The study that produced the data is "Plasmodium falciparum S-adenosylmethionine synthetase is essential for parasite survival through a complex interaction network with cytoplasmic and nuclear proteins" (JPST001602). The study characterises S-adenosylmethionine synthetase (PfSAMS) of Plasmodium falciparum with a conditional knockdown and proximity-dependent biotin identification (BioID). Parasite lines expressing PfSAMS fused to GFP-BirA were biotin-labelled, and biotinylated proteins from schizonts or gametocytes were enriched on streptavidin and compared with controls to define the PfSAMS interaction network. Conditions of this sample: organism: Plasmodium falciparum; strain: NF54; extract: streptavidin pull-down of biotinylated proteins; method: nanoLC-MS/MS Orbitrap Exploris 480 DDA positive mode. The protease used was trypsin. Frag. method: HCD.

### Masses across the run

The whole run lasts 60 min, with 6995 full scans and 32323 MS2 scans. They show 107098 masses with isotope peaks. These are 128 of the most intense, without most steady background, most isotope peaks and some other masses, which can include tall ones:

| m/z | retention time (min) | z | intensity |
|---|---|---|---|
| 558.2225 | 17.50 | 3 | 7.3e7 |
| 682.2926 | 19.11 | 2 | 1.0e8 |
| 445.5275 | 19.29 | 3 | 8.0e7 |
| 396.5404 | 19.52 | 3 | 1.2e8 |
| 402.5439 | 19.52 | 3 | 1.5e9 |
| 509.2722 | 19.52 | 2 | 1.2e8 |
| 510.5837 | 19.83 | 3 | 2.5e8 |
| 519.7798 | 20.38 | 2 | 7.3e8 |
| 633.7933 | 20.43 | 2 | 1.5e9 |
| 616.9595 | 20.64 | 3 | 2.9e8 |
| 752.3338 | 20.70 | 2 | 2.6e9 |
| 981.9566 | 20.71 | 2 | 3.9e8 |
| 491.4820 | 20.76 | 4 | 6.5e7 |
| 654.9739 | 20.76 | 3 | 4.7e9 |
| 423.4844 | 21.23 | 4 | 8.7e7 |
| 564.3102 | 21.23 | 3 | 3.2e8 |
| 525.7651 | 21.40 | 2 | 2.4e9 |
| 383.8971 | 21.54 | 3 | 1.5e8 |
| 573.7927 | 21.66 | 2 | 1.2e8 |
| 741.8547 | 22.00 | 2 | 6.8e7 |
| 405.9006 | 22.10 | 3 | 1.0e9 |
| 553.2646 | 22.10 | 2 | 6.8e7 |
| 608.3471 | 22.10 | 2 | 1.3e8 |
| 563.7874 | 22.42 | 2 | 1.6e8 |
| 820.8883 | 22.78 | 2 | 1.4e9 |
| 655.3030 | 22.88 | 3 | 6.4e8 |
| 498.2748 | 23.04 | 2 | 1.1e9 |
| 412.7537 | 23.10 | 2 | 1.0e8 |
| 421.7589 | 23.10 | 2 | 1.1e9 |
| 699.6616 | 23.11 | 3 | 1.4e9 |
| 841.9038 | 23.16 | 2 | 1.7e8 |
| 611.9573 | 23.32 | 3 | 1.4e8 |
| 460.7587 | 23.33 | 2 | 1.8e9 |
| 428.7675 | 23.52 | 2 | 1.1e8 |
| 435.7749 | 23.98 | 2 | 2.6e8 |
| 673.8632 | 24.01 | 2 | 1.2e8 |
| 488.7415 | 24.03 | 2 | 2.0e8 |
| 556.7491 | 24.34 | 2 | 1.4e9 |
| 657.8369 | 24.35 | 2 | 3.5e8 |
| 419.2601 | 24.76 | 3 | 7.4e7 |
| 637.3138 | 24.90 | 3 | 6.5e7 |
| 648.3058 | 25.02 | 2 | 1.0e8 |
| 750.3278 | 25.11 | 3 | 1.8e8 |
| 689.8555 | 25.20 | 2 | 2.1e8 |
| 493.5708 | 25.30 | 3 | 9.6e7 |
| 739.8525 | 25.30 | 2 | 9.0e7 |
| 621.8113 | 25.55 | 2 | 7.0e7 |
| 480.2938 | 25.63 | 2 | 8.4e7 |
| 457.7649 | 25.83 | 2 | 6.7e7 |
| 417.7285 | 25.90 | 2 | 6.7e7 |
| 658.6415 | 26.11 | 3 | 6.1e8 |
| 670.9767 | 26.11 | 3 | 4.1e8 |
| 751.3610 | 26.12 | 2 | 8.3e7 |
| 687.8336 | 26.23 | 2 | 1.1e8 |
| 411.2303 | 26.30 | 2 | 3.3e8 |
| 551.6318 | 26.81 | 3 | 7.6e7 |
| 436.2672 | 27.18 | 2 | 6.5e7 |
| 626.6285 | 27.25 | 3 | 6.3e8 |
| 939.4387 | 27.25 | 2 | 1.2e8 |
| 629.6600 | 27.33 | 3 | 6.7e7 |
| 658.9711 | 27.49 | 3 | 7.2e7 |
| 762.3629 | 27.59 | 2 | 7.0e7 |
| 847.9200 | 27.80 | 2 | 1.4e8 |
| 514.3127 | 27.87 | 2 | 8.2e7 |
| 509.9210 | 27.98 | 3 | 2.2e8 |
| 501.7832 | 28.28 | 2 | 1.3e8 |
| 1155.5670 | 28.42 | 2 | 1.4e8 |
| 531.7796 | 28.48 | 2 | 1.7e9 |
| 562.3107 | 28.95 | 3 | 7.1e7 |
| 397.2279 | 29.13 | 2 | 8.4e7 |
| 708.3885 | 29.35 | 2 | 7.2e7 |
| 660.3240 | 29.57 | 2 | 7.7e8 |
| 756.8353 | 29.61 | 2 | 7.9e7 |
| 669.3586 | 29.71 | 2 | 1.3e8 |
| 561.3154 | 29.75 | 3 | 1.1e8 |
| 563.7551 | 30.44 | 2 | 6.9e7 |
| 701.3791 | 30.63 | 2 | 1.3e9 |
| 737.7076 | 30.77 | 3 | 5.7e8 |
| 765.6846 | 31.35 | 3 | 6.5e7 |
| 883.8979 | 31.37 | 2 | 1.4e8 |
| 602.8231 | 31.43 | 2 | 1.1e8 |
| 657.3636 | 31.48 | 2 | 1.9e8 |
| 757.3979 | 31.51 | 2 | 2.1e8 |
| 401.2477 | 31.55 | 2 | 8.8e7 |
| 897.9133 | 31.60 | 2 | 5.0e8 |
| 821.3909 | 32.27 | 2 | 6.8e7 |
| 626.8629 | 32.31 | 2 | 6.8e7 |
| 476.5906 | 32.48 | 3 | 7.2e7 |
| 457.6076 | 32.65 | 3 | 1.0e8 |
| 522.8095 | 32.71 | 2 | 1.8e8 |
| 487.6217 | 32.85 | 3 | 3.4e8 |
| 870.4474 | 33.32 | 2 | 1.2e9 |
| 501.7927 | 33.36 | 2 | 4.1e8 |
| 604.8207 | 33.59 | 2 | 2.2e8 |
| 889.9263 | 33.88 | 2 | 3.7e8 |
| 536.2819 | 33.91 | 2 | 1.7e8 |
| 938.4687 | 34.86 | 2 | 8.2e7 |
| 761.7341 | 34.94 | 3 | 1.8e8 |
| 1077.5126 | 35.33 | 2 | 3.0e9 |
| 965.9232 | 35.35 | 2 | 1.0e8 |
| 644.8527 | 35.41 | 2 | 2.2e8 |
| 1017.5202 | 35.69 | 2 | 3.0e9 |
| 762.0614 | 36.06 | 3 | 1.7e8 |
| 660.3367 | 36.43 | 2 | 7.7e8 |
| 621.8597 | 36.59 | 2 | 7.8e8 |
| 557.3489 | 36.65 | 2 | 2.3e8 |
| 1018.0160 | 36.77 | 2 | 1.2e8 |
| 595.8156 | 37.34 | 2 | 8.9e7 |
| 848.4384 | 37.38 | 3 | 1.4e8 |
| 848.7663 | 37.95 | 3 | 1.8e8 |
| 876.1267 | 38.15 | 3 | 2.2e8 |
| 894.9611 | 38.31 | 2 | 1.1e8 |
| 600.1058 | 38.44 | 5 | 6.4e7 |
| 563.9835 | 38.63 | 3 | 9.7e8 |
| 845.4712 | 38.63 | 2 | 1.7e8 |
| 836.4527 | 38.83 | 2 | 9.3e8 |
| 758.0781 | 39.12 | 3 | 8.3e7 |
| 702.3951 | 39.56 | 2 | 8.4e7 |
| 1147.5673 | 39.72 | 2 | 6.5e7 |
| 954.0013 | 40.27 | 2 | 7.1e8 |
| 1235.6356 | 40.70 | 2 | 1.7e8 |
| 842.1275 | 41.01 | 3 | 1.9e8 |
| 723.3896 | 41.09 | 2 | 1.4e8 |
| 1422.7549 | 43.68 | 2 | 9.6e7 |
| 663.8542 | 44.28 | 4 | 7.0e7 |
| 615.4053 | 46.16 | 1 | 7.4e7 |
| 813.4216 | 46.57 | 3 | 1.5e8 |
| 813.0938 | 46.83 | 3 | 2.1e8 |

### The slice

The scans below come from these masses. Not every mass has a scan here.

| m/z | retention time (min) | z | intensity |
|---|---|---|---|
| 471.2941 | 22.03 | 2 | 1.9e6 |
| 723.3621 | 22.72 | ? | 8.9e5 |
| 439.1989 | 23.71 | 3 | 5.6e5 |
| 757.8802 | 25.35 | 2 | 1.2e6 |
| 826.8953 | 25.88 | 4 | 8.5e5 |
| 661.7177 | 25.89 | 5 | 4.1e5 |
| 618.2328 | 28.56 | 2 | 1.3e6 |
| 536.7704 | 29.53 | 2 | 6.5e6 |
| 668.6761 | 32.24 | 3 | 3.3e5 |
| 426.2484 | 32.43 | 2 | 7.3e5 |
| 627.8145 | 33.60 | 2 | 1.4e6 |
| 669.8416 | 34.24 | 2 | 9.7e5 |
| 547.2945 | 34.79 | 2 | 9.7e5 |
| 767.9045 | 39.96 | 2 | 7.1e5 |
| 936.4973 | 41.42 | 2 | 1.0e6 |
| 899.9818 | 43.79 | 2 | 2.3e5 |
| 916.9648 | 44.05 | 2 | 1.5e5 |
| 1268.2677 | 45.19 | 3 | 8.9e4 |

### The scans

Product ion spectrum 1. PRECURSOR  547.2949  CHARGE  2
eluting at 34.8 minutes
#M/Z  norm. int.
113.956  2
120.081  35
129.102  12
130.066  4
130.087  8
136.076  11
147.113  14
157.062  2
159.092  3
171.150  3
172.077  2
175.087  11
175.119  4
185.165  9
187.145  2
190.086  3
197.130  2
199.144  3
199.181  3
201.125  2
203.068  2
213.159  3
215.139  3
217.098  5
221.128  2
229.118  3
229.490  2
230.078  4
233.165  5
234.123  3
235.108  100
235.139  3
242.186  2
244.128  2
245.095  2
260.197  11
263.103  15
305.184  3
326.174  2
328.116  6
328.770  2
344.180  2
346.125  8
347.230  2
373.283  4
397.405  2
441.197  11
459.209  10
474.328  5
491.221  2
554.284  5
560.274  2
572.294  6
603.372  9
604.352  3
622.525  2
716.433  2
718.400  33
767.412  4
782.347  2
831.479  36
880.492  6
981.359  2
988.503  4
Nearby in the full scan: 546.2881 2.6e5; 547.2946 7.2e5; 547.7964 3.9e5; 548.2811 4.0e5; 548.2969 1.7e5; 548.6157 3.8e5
Peak identities:
147.113  y(1)
260.197  y(2)
373.283  y(3)
474.328  y(4)
603.372  y(5)
718.400  y(6)
831.479  y(7)
263.103  b(2)
129.102  y(1)-H2O
130.087  y(1)-NH3
242.186  y(2)-H2O
245.095  b(2)-H2O
235.108  a(2)
187.145  TL-CO internal
197.130  TL-H2O internal
201.125  LD-CO internal
215.139  TL internal
229.118  LD internal
326.174  ETL-H2O internal
328.116  DET-H2O internal
344.180  ETL internal
346.125  DET internal
459.209  LDET internal
120.081  F immonium
Interpretation: DFLDETLIK (confidence 99%)

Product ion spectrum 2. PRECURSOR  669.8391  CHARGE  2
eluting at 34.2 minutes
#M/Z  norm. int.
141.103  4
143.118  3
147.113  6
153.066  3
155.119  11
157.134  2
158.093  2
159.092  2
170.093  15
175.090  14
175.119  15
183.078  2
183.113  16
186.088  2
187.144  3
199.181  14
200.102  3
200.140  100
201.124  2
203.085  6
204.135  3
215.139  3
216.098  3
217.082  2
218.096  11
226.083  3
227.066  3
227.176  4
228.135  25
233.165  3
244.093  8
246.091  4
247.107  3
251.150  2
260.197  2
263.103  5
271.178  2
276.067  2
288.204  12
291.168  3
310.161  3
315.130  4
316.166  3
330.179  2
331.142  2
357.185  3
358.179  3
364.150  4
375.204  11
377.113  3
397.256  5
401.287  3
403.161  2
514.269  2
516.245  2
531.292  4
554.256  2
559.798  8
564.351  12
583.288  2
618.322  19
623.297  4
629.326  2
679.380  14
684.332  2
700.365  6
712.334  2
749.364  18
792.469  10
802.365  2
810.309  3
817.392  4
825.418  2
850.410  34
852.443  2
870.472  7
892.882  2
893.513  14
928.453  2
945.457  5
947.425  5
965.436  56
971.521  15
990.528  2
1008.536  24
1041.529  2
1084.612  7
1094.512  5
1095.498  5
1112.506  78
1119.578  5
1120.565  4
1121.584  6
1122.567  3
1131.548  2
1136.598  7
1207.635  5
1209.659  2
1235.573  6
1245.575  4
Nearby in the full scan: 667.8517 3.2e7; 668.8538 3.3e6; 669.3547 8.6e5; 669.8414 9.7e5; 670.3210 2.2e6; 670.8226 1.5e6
Peak identities:
175.119  y(1)
288.204  y(2)
401.287  y(3)
564.351  y(4)
679.380  y(5)
792.469  y(6)
893.513  y(7)
1008.536  y(8)
1136.598  y(9)
1207.635  y(10)
203.085  b(2)
331.142  b(3)
158.093  y(1)-NH3
271.178  y(2)-NH3
990.528  y(8)-H2O
1119.578  y(9)-NH3
559.798  y(9)-H2O++
175.090  a(2)
Interpretation: MAQDTLDYILR (confidence 99%)
Likely also present: NMYSANELITGITSDHLK [z=3] - y(1) 147.113, b(2) 246.091, y(2) 260.197, y(3) 397.256, y(6) 700.365, b(7) 810.309, y(8) 870.472, y(9) 971.521

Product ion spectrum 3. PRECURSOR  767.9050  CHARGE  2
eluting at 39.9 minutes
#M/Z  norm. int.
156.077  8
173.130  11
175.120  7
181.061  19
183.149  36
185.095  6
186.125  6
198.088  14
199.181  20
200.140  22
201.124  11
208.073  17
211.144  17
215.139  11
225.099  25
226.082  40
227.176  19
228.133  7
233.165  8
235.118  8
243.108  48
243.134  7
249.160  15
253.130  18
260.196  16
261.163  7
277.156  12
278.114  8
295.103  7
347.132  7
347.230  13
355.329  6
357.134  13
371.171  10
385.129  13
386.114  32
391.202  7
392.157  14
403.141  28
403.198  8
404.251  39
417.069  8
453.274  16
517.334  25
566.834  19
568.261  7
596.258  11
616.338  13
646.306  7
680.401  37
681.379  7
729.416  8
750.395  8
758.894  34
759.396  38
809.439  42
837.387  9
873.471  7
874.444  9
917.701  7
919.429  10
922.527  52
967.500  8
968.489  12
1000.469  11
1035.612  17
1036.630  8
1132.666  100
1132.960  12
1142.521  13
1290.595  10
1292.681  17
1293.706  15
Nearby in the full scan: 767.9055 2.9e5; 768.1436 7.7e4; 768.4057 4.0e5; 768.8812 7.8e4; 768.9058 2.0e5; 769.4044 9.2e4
Peak identities:
260.196  y(2)
347.230  y(3)
404.251  y(4)
517.334  y(5)
680.401  y(6)
809.439  y(7)
922.527  y(8)
1035.612  y(9)
1132.666  y(10)
566.834  y(10)++
1292.681  y(11)
243.108  b(2)
403.141  b(3)
225.099  b(2)-H2O
226.082  b(2)-NH3
385.129  b(3)-H2O
386.114  b(3)-NH3
596.258  b(5)-NH3
837.387  b(7)-H2O
1000.469  b(8)-H2O
758.894  parent-H2O++
759.396  parent-NH3++
173.130  SL-CO internal
183.149  PL-CO internal
199.181  LL-CO internal
201.124  SL internal
211.144  PL internal
215.139  LE-CO internal
227.176  LL internal
243.134  LE internal
249.160  YI-CO internal
277.156  YI internal
453.274  PLLE internal
616.338  PLLEY internal
729.416  PLLEYI internal
Interpretation: QNC[Carbamidomethyl]PLLEYIGSLK (confidence 99%)

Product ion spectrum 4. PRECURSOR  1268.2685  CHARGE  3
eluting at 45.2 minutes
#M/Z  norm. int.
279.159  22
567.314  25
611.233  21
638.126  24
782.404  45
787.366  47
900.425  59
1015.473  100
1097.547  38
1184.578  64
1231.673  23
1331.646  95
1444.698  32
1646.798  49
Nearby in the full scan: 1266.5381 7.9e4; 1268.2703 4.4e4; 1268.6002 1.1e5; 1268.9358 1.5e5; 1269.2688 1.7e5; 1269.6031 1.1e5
Peak identities:
567.314  y(5)
782.404  y(7)
1097.547  y(10)
1184.578  y(11)
1331.646  y(12)
1646.798  y(15)
787.366  b(8)
1015.473  b(10)
Interpretation: DKGGSNDLIDPMSINIENGWSDIFSSDISQGTYVK (confidence 90%)

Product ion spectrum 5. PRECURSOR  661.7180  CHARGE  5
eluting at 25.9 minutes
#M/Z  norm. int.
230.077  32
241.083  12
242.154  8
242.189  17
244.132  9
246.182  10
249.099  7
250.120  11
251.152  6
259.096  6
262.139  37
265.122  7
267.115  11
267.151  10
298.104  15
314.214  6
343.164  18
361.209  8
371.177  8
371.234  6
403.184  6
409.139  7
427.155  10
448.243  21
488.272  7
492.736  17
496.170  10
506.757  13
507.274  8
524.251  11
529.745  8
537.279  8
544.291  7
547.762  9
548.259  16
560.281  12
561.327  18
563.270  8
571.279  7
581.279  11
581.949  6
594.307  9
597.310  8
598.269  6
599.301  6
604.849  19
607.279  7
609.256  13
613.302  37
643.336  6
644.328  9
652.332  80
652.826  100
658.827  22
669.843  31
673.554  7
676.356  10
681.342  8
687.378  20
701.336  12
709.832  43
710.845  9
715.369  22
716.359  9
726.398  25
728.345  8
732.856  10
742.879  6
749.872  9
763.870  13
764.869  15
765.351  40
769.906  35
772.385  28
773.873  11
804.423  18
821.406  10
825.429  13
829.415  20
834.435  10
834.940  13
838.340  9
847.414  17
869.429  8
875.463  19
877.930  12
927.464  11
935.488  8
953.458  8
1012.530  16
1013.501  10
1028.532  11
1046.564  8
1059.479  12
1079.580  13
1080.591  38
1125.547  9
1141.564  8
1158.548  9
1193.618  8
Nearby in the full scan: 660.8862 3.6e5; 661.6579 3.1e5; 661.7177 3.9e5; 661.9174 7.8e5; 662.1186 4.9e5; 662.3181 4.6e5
Peak identities:
262.139  y(2)
361.209  y(3)
448.243  y(4)
561.327  y(5)
676.356  y(6)
804.423  y(7)
875.463  y(8)
1012.530  y(9)
506.757  y(9)++
1141.564  y(10)
571.279  y(10)++
652.826  y(11)++
709.832  y(12)++
773.873  y(13)++
1059.479  y(18)++
230.077  b(2)
343.164  b(3)
935.488  b(8)
594.307  b(10)++
658.827  b(11)++
715.369  b(12)++
772.385  b(13)++
829.415  b(14)++
244.132  y(2)-H2O
544.291  y(5)-NH3
701.336  y(12)-NH3++
764.869  y(13)-H2O++
765.351  y(13)-NH3++
763.870  b(13)-NH3++
Interpretation: NDIQTHIIHDELNNTQNYEHAQDISVDK (confidence 99%)

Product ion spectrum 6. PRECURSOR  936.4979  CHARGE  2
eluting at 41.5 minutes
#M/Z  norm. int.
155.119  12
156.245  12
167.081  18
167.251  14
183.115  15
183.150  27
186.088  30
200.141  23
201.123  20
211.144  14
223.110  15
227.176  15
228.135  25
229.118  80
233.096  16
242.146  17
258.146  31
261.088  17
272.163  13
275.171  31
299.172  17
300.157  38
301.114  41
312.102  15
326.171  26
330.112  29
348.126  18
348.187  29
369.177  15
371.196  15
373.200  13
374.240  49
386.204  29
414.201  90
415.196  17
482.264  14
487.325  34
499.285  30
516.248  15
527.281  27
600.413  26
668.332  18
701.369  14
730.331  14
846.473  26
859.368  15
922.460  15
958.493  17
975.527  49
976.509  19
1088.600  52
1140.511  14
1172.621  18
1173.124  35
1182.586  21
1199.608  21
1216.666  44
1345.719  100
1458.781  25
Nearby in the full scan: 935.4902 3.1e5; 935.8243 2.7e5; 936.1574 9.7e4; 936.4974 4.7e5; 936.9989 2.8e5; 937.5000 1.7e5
Peak identities:
275.171  y(2)
374.240  y(3)
487.325  y(4)
600.413  y(5)
846.473  y(7)
975.527  y(8)
1088.600  y(9)
1216.666  y(10)
1345.719  y(11)
1458.781  y(12)
229.118  b(2)
300.157  b(3)
414.201  b(4)
527.281  b(5)
258.146  y(2)-NH3
958.493  y(8)-NH3
1140.511  b(10)-NH3
201.123  a(2)
272.163  a(3)
386.204  a(4)
499.285  a(5)
186.088  AN internal
200.141  NI-CO internal
227.176  LL internal
228.135  NI internal
299.172  ANI internal
301.114  DAN internal
371.196  IEQ internal
Interpretation: IDANIEQLEMDLLVQK (confidence 99%)

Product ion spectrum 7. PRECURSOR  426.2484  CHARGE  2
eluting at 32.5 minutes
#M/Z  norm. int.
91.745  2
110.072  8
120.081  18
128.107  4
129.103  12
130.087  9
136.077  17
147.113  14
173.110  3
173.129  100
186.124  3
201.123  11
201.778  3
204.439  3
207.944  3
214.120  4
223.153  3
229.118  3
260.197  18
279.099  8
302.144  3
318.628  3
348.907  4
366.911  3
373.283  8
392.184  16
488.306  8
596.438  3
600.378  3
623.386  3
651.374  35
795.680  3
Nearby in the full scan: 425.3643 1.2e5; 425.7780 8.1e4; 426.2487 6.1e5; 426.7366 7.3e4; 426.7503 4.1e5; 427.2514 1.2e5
Peak identities:
147.113  y(1)
260.197  y(2)
373.283  y(3)
488.306  y(4)
651.374  y(5)
201.123  b(2)
129.103  y(1)-H2O
130.087  y(1)-NH3
173.129  a(2)
229.118  DI internal
279.099  YD internal
392.184  LYD internal
136.077  Y immonium
Interpretation: SLYDILK (confidence 95%)

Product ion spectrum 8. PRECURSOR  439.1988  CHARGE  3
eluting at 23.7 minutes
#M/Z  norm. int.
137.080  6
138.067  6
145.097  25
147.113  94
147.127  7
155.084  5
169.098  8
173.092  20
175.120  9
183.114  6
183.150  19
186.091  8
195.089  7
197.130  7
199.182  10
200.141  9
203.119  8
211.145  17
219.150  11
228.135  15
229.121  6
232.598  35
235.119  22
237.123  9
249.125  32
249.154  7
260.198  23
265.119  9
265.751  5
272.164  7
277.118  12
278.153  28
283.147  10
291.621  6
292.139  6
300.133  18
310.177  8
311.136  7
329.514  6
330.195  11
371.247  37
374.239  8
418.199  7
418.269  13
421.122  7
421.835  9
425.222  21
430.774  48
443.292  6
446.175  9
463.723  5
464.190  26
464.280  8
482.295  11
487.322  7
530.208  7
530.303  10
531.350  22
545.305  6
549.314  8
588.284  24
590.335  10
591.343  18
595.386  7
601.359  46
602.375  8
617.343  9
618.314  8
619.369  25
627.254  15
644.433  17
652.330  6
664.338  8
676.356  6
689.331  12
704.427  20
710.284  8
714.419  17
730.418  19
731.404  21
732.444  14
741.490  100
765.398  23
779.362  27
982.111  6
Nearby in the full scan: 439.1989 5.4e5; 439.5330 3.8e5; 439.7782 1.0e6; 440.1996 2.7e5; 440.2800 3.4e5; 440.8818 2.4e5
Peak identities:
147.113  y(1)
278.153  y(2)
425.222  y(3)
588.284  y(4)
689.331  y(5)
155.084  b(2)
292.139  b(3)
464.190  b(5)
232.598  b(5)++
627.254  b(6)
446.175  b(5)-H2O
710.284  b(7)-H2O
Interpretation: PGHGDYTYFMK (confidence 99%)

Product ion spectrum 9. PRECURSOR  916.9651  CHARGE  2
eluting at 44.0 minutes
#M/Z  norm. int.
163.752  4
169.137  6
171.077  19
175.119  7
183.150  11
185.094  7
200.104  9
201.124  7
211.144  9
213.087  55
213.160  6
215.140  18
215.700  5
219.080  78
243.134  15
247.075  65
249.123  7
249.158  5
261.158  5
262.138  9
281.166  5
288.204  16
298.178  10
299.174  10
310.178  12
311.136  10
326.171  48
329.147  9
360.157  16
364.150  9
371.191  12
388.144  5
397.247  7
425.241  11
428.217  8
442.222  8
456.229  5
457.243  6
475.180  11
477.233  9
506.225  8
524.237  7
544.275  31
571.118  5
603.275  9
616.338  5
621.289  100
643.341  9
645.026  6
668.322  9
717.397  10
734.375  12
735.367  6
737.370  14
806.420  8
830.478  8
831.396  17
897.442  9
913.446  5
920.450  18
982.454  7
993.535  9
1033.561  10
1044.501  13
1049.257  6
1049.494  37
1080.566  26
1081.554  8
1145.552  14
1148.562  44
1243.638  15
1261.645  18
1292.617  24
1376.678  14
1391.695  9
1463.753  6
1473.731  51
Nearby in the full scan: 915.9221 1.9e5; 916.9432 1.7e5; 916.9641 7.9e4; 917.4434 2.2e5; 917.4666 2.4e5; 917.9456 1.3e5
Peak identities:
262.138  y(2)
524.237  y(4)
621.289  y(5)
734.375  y(6)
897.442  y(7)
1044.501  y(8)
1145.552  y(9)
1292.617  y(10)
1391.695  y(11)
243.134  b(2)
371.191  b(3)
442.222  b(4)
506.225  y(4)-H2O
603.275  y(5)-H2O
1081.554  b(9)-H2O
215.140  a(2)
299.174  QAV internal
311.136  EQA-H2O internal
329.147  EQA internal
428.217  EQAV internal
475.180  PFDD internal
Interpretation: IEQAVFTFYLPFDDK (confidence 99%)
Likely also present: DMLPDIVENYVSFYK [z=2] - b(2) 247.075, y(2) 310.178, b(3) 360.157, y(3) 457.243, y(4) 544.275, y(5) 643.341, y(7) 920.450, y(8) 1049.494, y(9) 1148.562, y(10) 1261.645, y(11) 1376.678, y(12) 1473.731

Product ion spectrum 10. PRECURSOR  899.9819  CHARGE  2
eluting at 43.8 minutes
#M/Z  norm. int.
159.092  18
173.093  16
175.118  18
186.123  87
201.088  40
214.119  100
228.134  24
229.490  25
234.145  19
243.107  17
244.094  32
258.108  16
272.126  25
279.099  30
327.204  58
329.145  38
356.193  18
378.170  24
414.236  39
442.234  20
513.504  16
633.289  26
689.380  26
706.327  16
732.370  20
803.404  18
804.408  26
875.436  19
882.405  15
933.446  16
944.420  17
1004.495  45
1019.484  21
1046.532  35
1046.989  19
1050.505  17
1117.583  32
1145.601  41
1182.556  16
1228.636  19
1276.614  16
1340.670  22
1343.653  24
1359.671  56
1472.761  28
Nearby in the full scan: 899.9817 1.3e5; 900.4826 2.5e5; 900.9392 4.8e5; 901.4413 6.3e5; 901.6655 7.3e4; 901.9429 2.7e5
Peak identities:
234.145  y(2)
689.380  y(6)
804.408  y(7)
875.436  y(8)
1004.495  y(9)
1117.583  y(10)
1359.671  y(12)
1472.761  y(13)
214.119  b(2)
327.204  b(3)
186.123  a(2)
356.193  LNQ internal
442.234  QLEA internal
Interpretation: NVILNQLEADLNDLSK (confidence 99%)

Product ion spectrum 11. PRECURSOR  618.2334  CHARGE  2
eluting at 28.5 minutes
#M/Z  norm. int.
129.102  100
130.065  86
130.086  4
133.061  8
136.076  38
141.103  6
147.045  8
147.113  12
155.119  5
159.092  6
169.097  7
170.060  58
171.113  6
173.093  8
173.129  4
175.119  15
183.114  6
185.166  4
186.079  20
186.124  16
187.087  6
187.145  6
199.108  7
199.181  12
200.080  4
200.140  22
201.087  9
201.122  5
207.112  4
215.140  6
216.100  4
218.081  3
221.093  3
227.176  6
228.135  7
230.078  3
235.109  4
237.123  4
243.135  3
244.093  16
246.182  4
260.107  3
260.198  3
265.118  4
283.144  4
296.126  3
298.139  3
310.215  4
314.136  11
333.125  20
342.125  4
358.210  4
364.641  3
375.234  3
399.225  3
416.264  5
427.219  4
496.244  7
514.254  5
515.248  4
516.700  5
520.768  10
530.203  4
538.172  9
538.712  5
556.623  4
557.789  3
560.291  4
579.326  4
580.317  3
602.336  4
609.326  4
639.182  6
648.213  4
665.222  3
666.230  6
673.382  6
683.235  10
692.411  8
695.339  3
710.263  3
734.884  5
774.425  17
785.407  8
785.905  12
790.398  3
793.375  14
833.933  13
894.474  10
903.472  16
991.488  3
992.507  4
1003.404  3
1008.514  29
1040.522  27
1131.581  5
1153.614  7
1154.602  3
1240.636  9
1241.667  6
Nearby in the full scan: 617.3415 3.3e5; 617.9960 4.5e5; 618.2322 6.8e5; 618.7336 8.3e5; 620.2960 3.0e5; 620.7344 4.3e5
Peak identities: nothing assigned
Interpretation: unidentified
Seems to contain ions of: GKPTDLSIHETAWGLAR [z=3] - y(1) 175.119, b(2) 186.124, y(4) 416.264, y(6) 673.382, y(7) 774.425, y(8) 903.472, y(9) 1040.522, y(10) 1153.614, y(11) 1240.636

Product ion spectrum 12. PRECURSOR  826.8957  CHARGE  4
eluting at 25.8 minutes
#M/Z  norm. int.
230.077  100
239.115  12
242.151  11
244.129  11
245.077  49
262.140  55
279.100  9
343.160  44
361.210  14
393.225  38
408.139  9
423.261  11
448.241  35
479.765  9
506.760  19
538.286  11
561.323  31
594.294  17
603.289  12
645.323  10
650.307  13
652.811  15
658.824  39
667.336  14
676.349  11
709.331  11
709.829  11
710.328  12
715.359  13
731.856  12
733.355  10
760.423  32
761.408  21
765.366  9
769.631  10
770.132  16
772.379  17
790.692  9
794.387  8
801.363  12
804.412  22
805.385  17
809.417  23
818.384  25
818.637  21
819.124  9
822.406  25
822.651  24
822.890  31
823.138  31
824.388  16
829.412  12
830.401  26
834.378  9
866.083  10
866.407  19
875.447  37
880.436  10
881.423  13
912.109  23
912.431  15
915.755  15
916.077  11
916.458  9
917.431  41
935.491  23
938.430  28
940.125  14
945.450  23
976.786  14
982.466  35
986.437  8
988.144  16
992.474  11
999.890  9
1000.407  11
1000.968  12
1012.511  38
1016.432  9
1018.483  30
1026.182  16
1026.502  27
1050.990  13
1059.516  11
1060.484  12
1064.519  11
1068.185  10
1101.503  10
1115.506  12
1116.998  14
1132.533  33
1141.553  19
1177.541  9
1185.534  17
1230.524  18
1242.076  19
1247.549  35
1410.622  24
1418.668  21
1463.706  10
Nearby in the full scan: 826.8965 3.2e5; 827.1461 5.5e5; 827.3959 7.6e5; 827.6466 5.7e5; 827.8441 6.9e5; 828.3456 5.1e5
The same neutral mass as scan 5, at another charge and at about the same time. Shared peaks include that scan's y(6), y(7), y(8), y(9), y(9)++, y(10), y(11)++ and y(12)++.
Peak identities:
262.140  y(2)
361.210  y(3)
448.241  y(4)
561.323  y(5)
676.349  y(6)
804.412  y(7)
875.447  y(8)
1012.511  y(9)
506.760  y(9)++
1141.553  y(10)
652.811  y(11)++
1418.668  y(12)
709.829  y(12)++
824.388  y(14)++
881.423  y(15)++
938.430  y(16)++
1116.998  y(19)++
1185.534  y(20)++
790.692  y(20)+++
1242.076  y(21)++
866.083  y(22)+++
945.450  y(24)+++
988.144  y(25)+++
230.077  b(2)
343.160  b(3)
709.331  b(6)
822.406  b(7)
935.491  b(8)
594.294  b(10)++
658.824  b(11)++
715.359  b(12)++
772.379  b(13)++
829.412  b(14)++
1000.968  b(17)++
834.378  b(21)+++
244.129  y(2)-H2O
986.437  y(17)-NH3++
1050.990  y(18)-NH3++
805.385  b(7)-NH3
650.307  b(11)-NH3++
992.474  b(17)-NH3++
822.651  parent-NH3++++
239.115  TH internal
242.151  IQ internal
710.328  y(12)++ isotope
Interpretation: NDIQTHIIHDELNNTQNYEHAQDISVDK (confidence 99%)
Likely also present: DEYDNTSYEDYIK [z=2] - b(2) 245.077, b(3) 408.139, y(3) 423.261, y(4) 538.286, y(7) 917.431, y(10) 1247.549

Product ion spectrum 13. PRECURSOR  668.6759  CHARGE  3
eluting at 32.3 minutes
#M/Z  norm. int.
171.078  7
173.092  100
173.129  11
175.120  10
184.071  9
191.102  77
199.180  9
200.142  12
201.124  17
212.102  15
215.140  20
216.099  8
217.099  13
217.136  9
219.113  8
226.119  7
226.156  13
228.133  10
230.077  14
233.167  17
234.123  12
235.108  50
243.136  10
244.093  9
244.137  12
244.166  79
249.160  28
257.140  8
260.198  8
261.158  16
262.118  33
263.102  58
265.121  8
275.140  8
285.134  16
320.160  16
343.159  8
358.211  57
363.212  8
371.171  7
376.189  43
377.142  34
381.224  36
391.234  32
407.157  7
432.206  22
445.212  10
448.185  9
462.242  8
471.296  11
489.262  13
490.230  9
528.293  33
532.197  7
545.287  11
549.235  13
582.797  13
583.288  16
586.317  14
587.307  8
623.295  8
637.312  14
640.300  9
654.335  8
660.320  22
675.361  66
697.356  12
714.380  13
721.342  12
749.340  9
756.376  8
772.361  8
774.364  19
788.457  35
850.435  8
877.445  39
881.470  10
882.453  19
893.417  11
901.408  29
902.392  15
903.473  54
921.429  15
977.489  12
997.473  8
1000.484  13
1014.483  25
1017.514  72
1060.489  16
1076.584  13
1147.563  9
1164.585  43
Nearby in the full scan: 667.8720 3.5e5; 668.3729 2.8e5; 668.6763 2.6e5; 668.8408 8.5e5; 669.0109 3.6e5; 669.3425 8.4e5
Peak identities:
261.158  y(2)
358.211  y(3)
471.296  y(4)
586.317  y(5)
714.380  y(6)
877.445  y(7)
243.136  b(2)
901.408  b(7)
1014.483  b(8)
697.356  y(6)-NH3
997.473  b(8)-NH3
637.312  b(10)-NH3++
215.140  a(2)
Interpretation: IEDNKWDIIYQDLPNK (confidence 90%)
Likely also present: TAFNDIFFHPK [z=2] - b(2) 173.092, y(2) 244.166, b(3) 320.160, y(3) 381.224, y(4) 528.293, b(5) 549.235, y(5) 675.361, y(7) 903.473, y(8) 1017.514, y(9) 1164.585

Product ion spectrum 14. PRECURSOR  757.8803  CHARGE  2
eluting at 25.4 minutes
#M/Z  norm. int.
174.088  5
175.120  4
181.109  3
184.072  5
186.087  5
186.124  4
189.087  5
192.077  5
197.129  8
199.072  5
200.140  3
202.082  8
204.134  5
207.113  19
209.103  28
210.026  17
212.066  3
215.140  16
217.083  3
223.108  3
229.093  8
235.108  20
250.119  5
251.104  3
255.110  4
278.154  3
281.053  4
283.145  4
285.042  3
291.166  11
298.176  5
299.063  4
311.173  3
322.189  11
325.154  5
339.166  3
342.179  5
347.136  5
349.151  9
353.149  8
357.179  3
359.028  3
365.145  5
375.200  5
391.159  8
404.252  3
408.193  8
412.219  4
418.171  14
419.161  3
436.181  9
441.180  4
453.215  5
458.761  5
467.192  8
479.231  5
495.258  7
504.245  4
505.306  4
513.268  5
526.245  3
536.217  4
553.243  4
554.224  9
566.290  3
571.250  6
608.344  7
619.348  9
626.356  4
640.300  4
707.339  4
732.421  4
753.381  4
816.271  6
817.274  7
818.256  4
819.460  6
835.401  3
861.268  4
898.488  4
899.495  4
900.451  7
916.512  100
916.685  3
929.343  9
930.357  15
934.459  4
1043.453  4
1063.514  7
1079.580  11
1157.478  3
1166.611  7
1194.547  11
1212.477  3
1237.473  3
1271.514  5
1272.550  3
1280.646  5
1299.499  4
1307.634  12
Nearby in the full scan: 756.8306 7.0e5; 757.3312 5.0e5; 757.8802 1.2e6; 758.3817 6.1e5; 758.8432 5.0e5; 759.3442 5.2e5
Peak identities:
204.134  y(2)
291.166  y(3)
404.252  y(4)
505.306  y(5)
619.348  y(6)
732.421  y(7)
819.460  y(8)
916.512  y(9)
458.761  y(9)++
1079.580  y(10)
1166.611  y(11)
1280.646  y(12)
235.108  b(2)
349.151  b(3)
436.181  b(4)
186.124  y(2)-H2O
898.488  y(9)-H2O
899.495  y(9)-NH3
418.171  b(4)-H2O
419.161  b(4)-NH3
207.113  a(2)
298.176  PSI internal
347.136  NSY-H2O internal
365.145  NSY internal
412.219  PSIN internal
513.268  PSINT internal
626.356  PSINTI internal
Interpretation: YANSYPSINTISGK (confidence 99%)

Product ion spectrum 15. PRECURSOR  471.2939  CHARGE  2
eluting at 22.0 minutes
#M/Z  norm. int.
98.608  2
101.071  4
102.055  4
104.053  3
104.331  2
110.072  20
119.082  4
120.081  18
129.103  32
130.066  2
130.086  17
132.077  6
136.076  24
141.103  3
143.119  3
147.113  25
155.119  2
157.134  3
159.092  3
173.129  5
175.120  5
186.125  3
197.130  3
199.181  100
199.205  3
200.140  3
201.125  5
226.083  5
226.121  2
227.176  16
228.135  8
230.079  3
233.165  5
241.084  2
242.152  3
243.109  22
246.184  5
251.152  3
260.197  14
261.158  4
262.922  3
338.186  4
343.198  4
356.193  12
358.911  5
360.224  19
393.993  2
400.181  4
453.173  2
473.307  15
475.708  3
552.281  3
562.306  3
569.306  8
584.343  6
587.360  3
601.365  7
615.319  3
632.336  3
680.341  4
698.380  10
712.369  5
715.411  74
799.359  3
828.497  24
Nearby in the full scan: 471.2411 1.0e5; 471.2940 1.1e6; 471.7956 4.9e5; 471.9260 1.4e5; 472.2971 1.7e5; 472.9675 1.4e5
Peak identities:
147.113  y(1)
246.184  y(2)
360.224  y(3)
473.307  y(4)
601.365  y(5)
715.411  y(6)
828.497  y(7)
227.176  b(2)
129.103  y(1)-H2O
130.086  y(1)-NH3
343.198  y(3)-NH3
584.343  y(5)-NH3
698.380  y(6)-NH3
199.181  a(2)
200.140  IN-CO internal
228.135  IN internal
242.152  QL internal
243.109  NQ internal
356.193  INQ internal
101.071  Q immonium
Interpretation: IINQLNVK (confidence 95%)

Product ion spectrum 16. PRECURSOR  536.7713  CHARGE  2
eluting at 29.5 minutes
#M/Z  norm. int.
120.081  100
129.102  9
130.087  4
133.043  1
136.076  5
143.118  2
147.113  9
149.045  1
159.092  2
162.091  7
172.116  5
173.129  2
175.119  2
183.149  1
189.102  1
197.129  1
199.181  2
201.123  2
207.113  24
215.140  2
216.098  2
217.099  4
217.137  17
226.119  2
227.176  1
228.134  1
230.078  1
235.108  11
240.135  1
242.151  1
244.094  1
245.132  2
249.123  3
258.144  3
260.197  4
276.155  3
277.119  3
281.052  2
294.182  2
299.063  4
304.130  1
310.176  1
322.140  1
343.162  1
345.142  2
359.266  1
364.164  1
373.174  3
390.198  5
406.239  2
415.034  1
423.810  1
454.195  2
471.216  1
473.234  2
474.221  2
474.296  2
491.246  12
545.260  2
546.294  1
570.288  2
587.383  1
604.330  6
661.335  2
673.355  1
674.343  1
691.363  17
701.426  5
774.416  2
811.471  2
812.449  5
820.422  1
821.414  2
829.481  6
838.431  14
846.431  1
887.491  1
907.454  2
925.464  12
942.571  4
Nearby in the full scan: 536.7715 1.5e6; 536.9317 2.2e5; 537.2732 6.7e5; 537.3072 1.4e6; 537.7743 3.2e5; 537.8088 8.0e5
Peak identities:
147.113  y(1)
276.155  y(2)
390.198  y(3)
491.246  y(4)
604.330  y(5)
691.363  y(6)
838.431  y(7)
925.464  y(8)
235.108  b(2)
129.102  y(1)-H2O
130.087  y(1)-NH3
258.144  y(2)-H2O
373.174  y(3)-NH3
473.234  y(4)-H2O
474.221  y(4)-NH3
673.355  y(6)-H2O
674.343  y(6)-NH3
820.422  y(7)-H2O
907.454  y(8)-H2O
217.099  b(2)-H2O
364.164  b(3)-H2O
207.113  a(2)
173.129  SL-CO internal
197.129  LT-H2O internal
201.123  SL internal
215.140  LT internal
216.098  TN internal
244.094  NE internal
304.130  SFS-H2O internal
322.140  SFS internal
345.142  TNE internal
120.081  F immonium
Interpretation: FSFSLTNEK (confidence 99%)

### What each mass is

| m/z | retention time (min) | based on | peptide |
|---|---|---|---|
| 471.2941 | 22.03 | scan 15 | IINQLNVK |
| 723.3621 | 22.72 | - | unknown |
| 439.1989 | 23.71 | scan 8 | PGHGDYTYFMK |
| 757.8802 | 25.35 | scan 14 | YANSYPSINTISGK |
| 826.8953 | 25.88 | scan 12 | NDIQTHIIHDELNNTQNYEHAQDISVDK |
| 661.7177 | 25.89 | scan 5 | NDIQTHIIHDELNNTQNYEHAQDISVDK |
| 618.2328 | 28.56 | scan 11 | unknown |
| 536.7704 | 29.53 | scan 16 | FSFSLTNEK |
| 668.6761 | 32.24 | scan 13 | IEDNKWDIIYQDLPNK |
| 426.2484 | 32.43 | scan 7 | SLYDILK |
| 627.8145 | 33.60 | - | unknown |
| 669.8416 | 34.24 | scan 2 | MAQDTLDYILR |
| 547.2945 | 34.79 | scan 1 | DFLDETLIK |
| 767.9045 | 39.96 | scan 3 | QNC[Carbamidomethyl]PLLEYIGSLK |
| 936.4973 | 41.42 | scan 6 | IDANIEQLEMDLLVQK |
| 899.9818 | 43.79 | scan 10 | NVILNQLEADLNDLSK |
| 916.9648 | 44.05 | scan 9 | IEQAVFTFYLPFDDK |
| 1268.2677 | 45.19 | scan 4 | DKGGSNDLIDPMSINIENGWSDIFSSDISQGTYVK |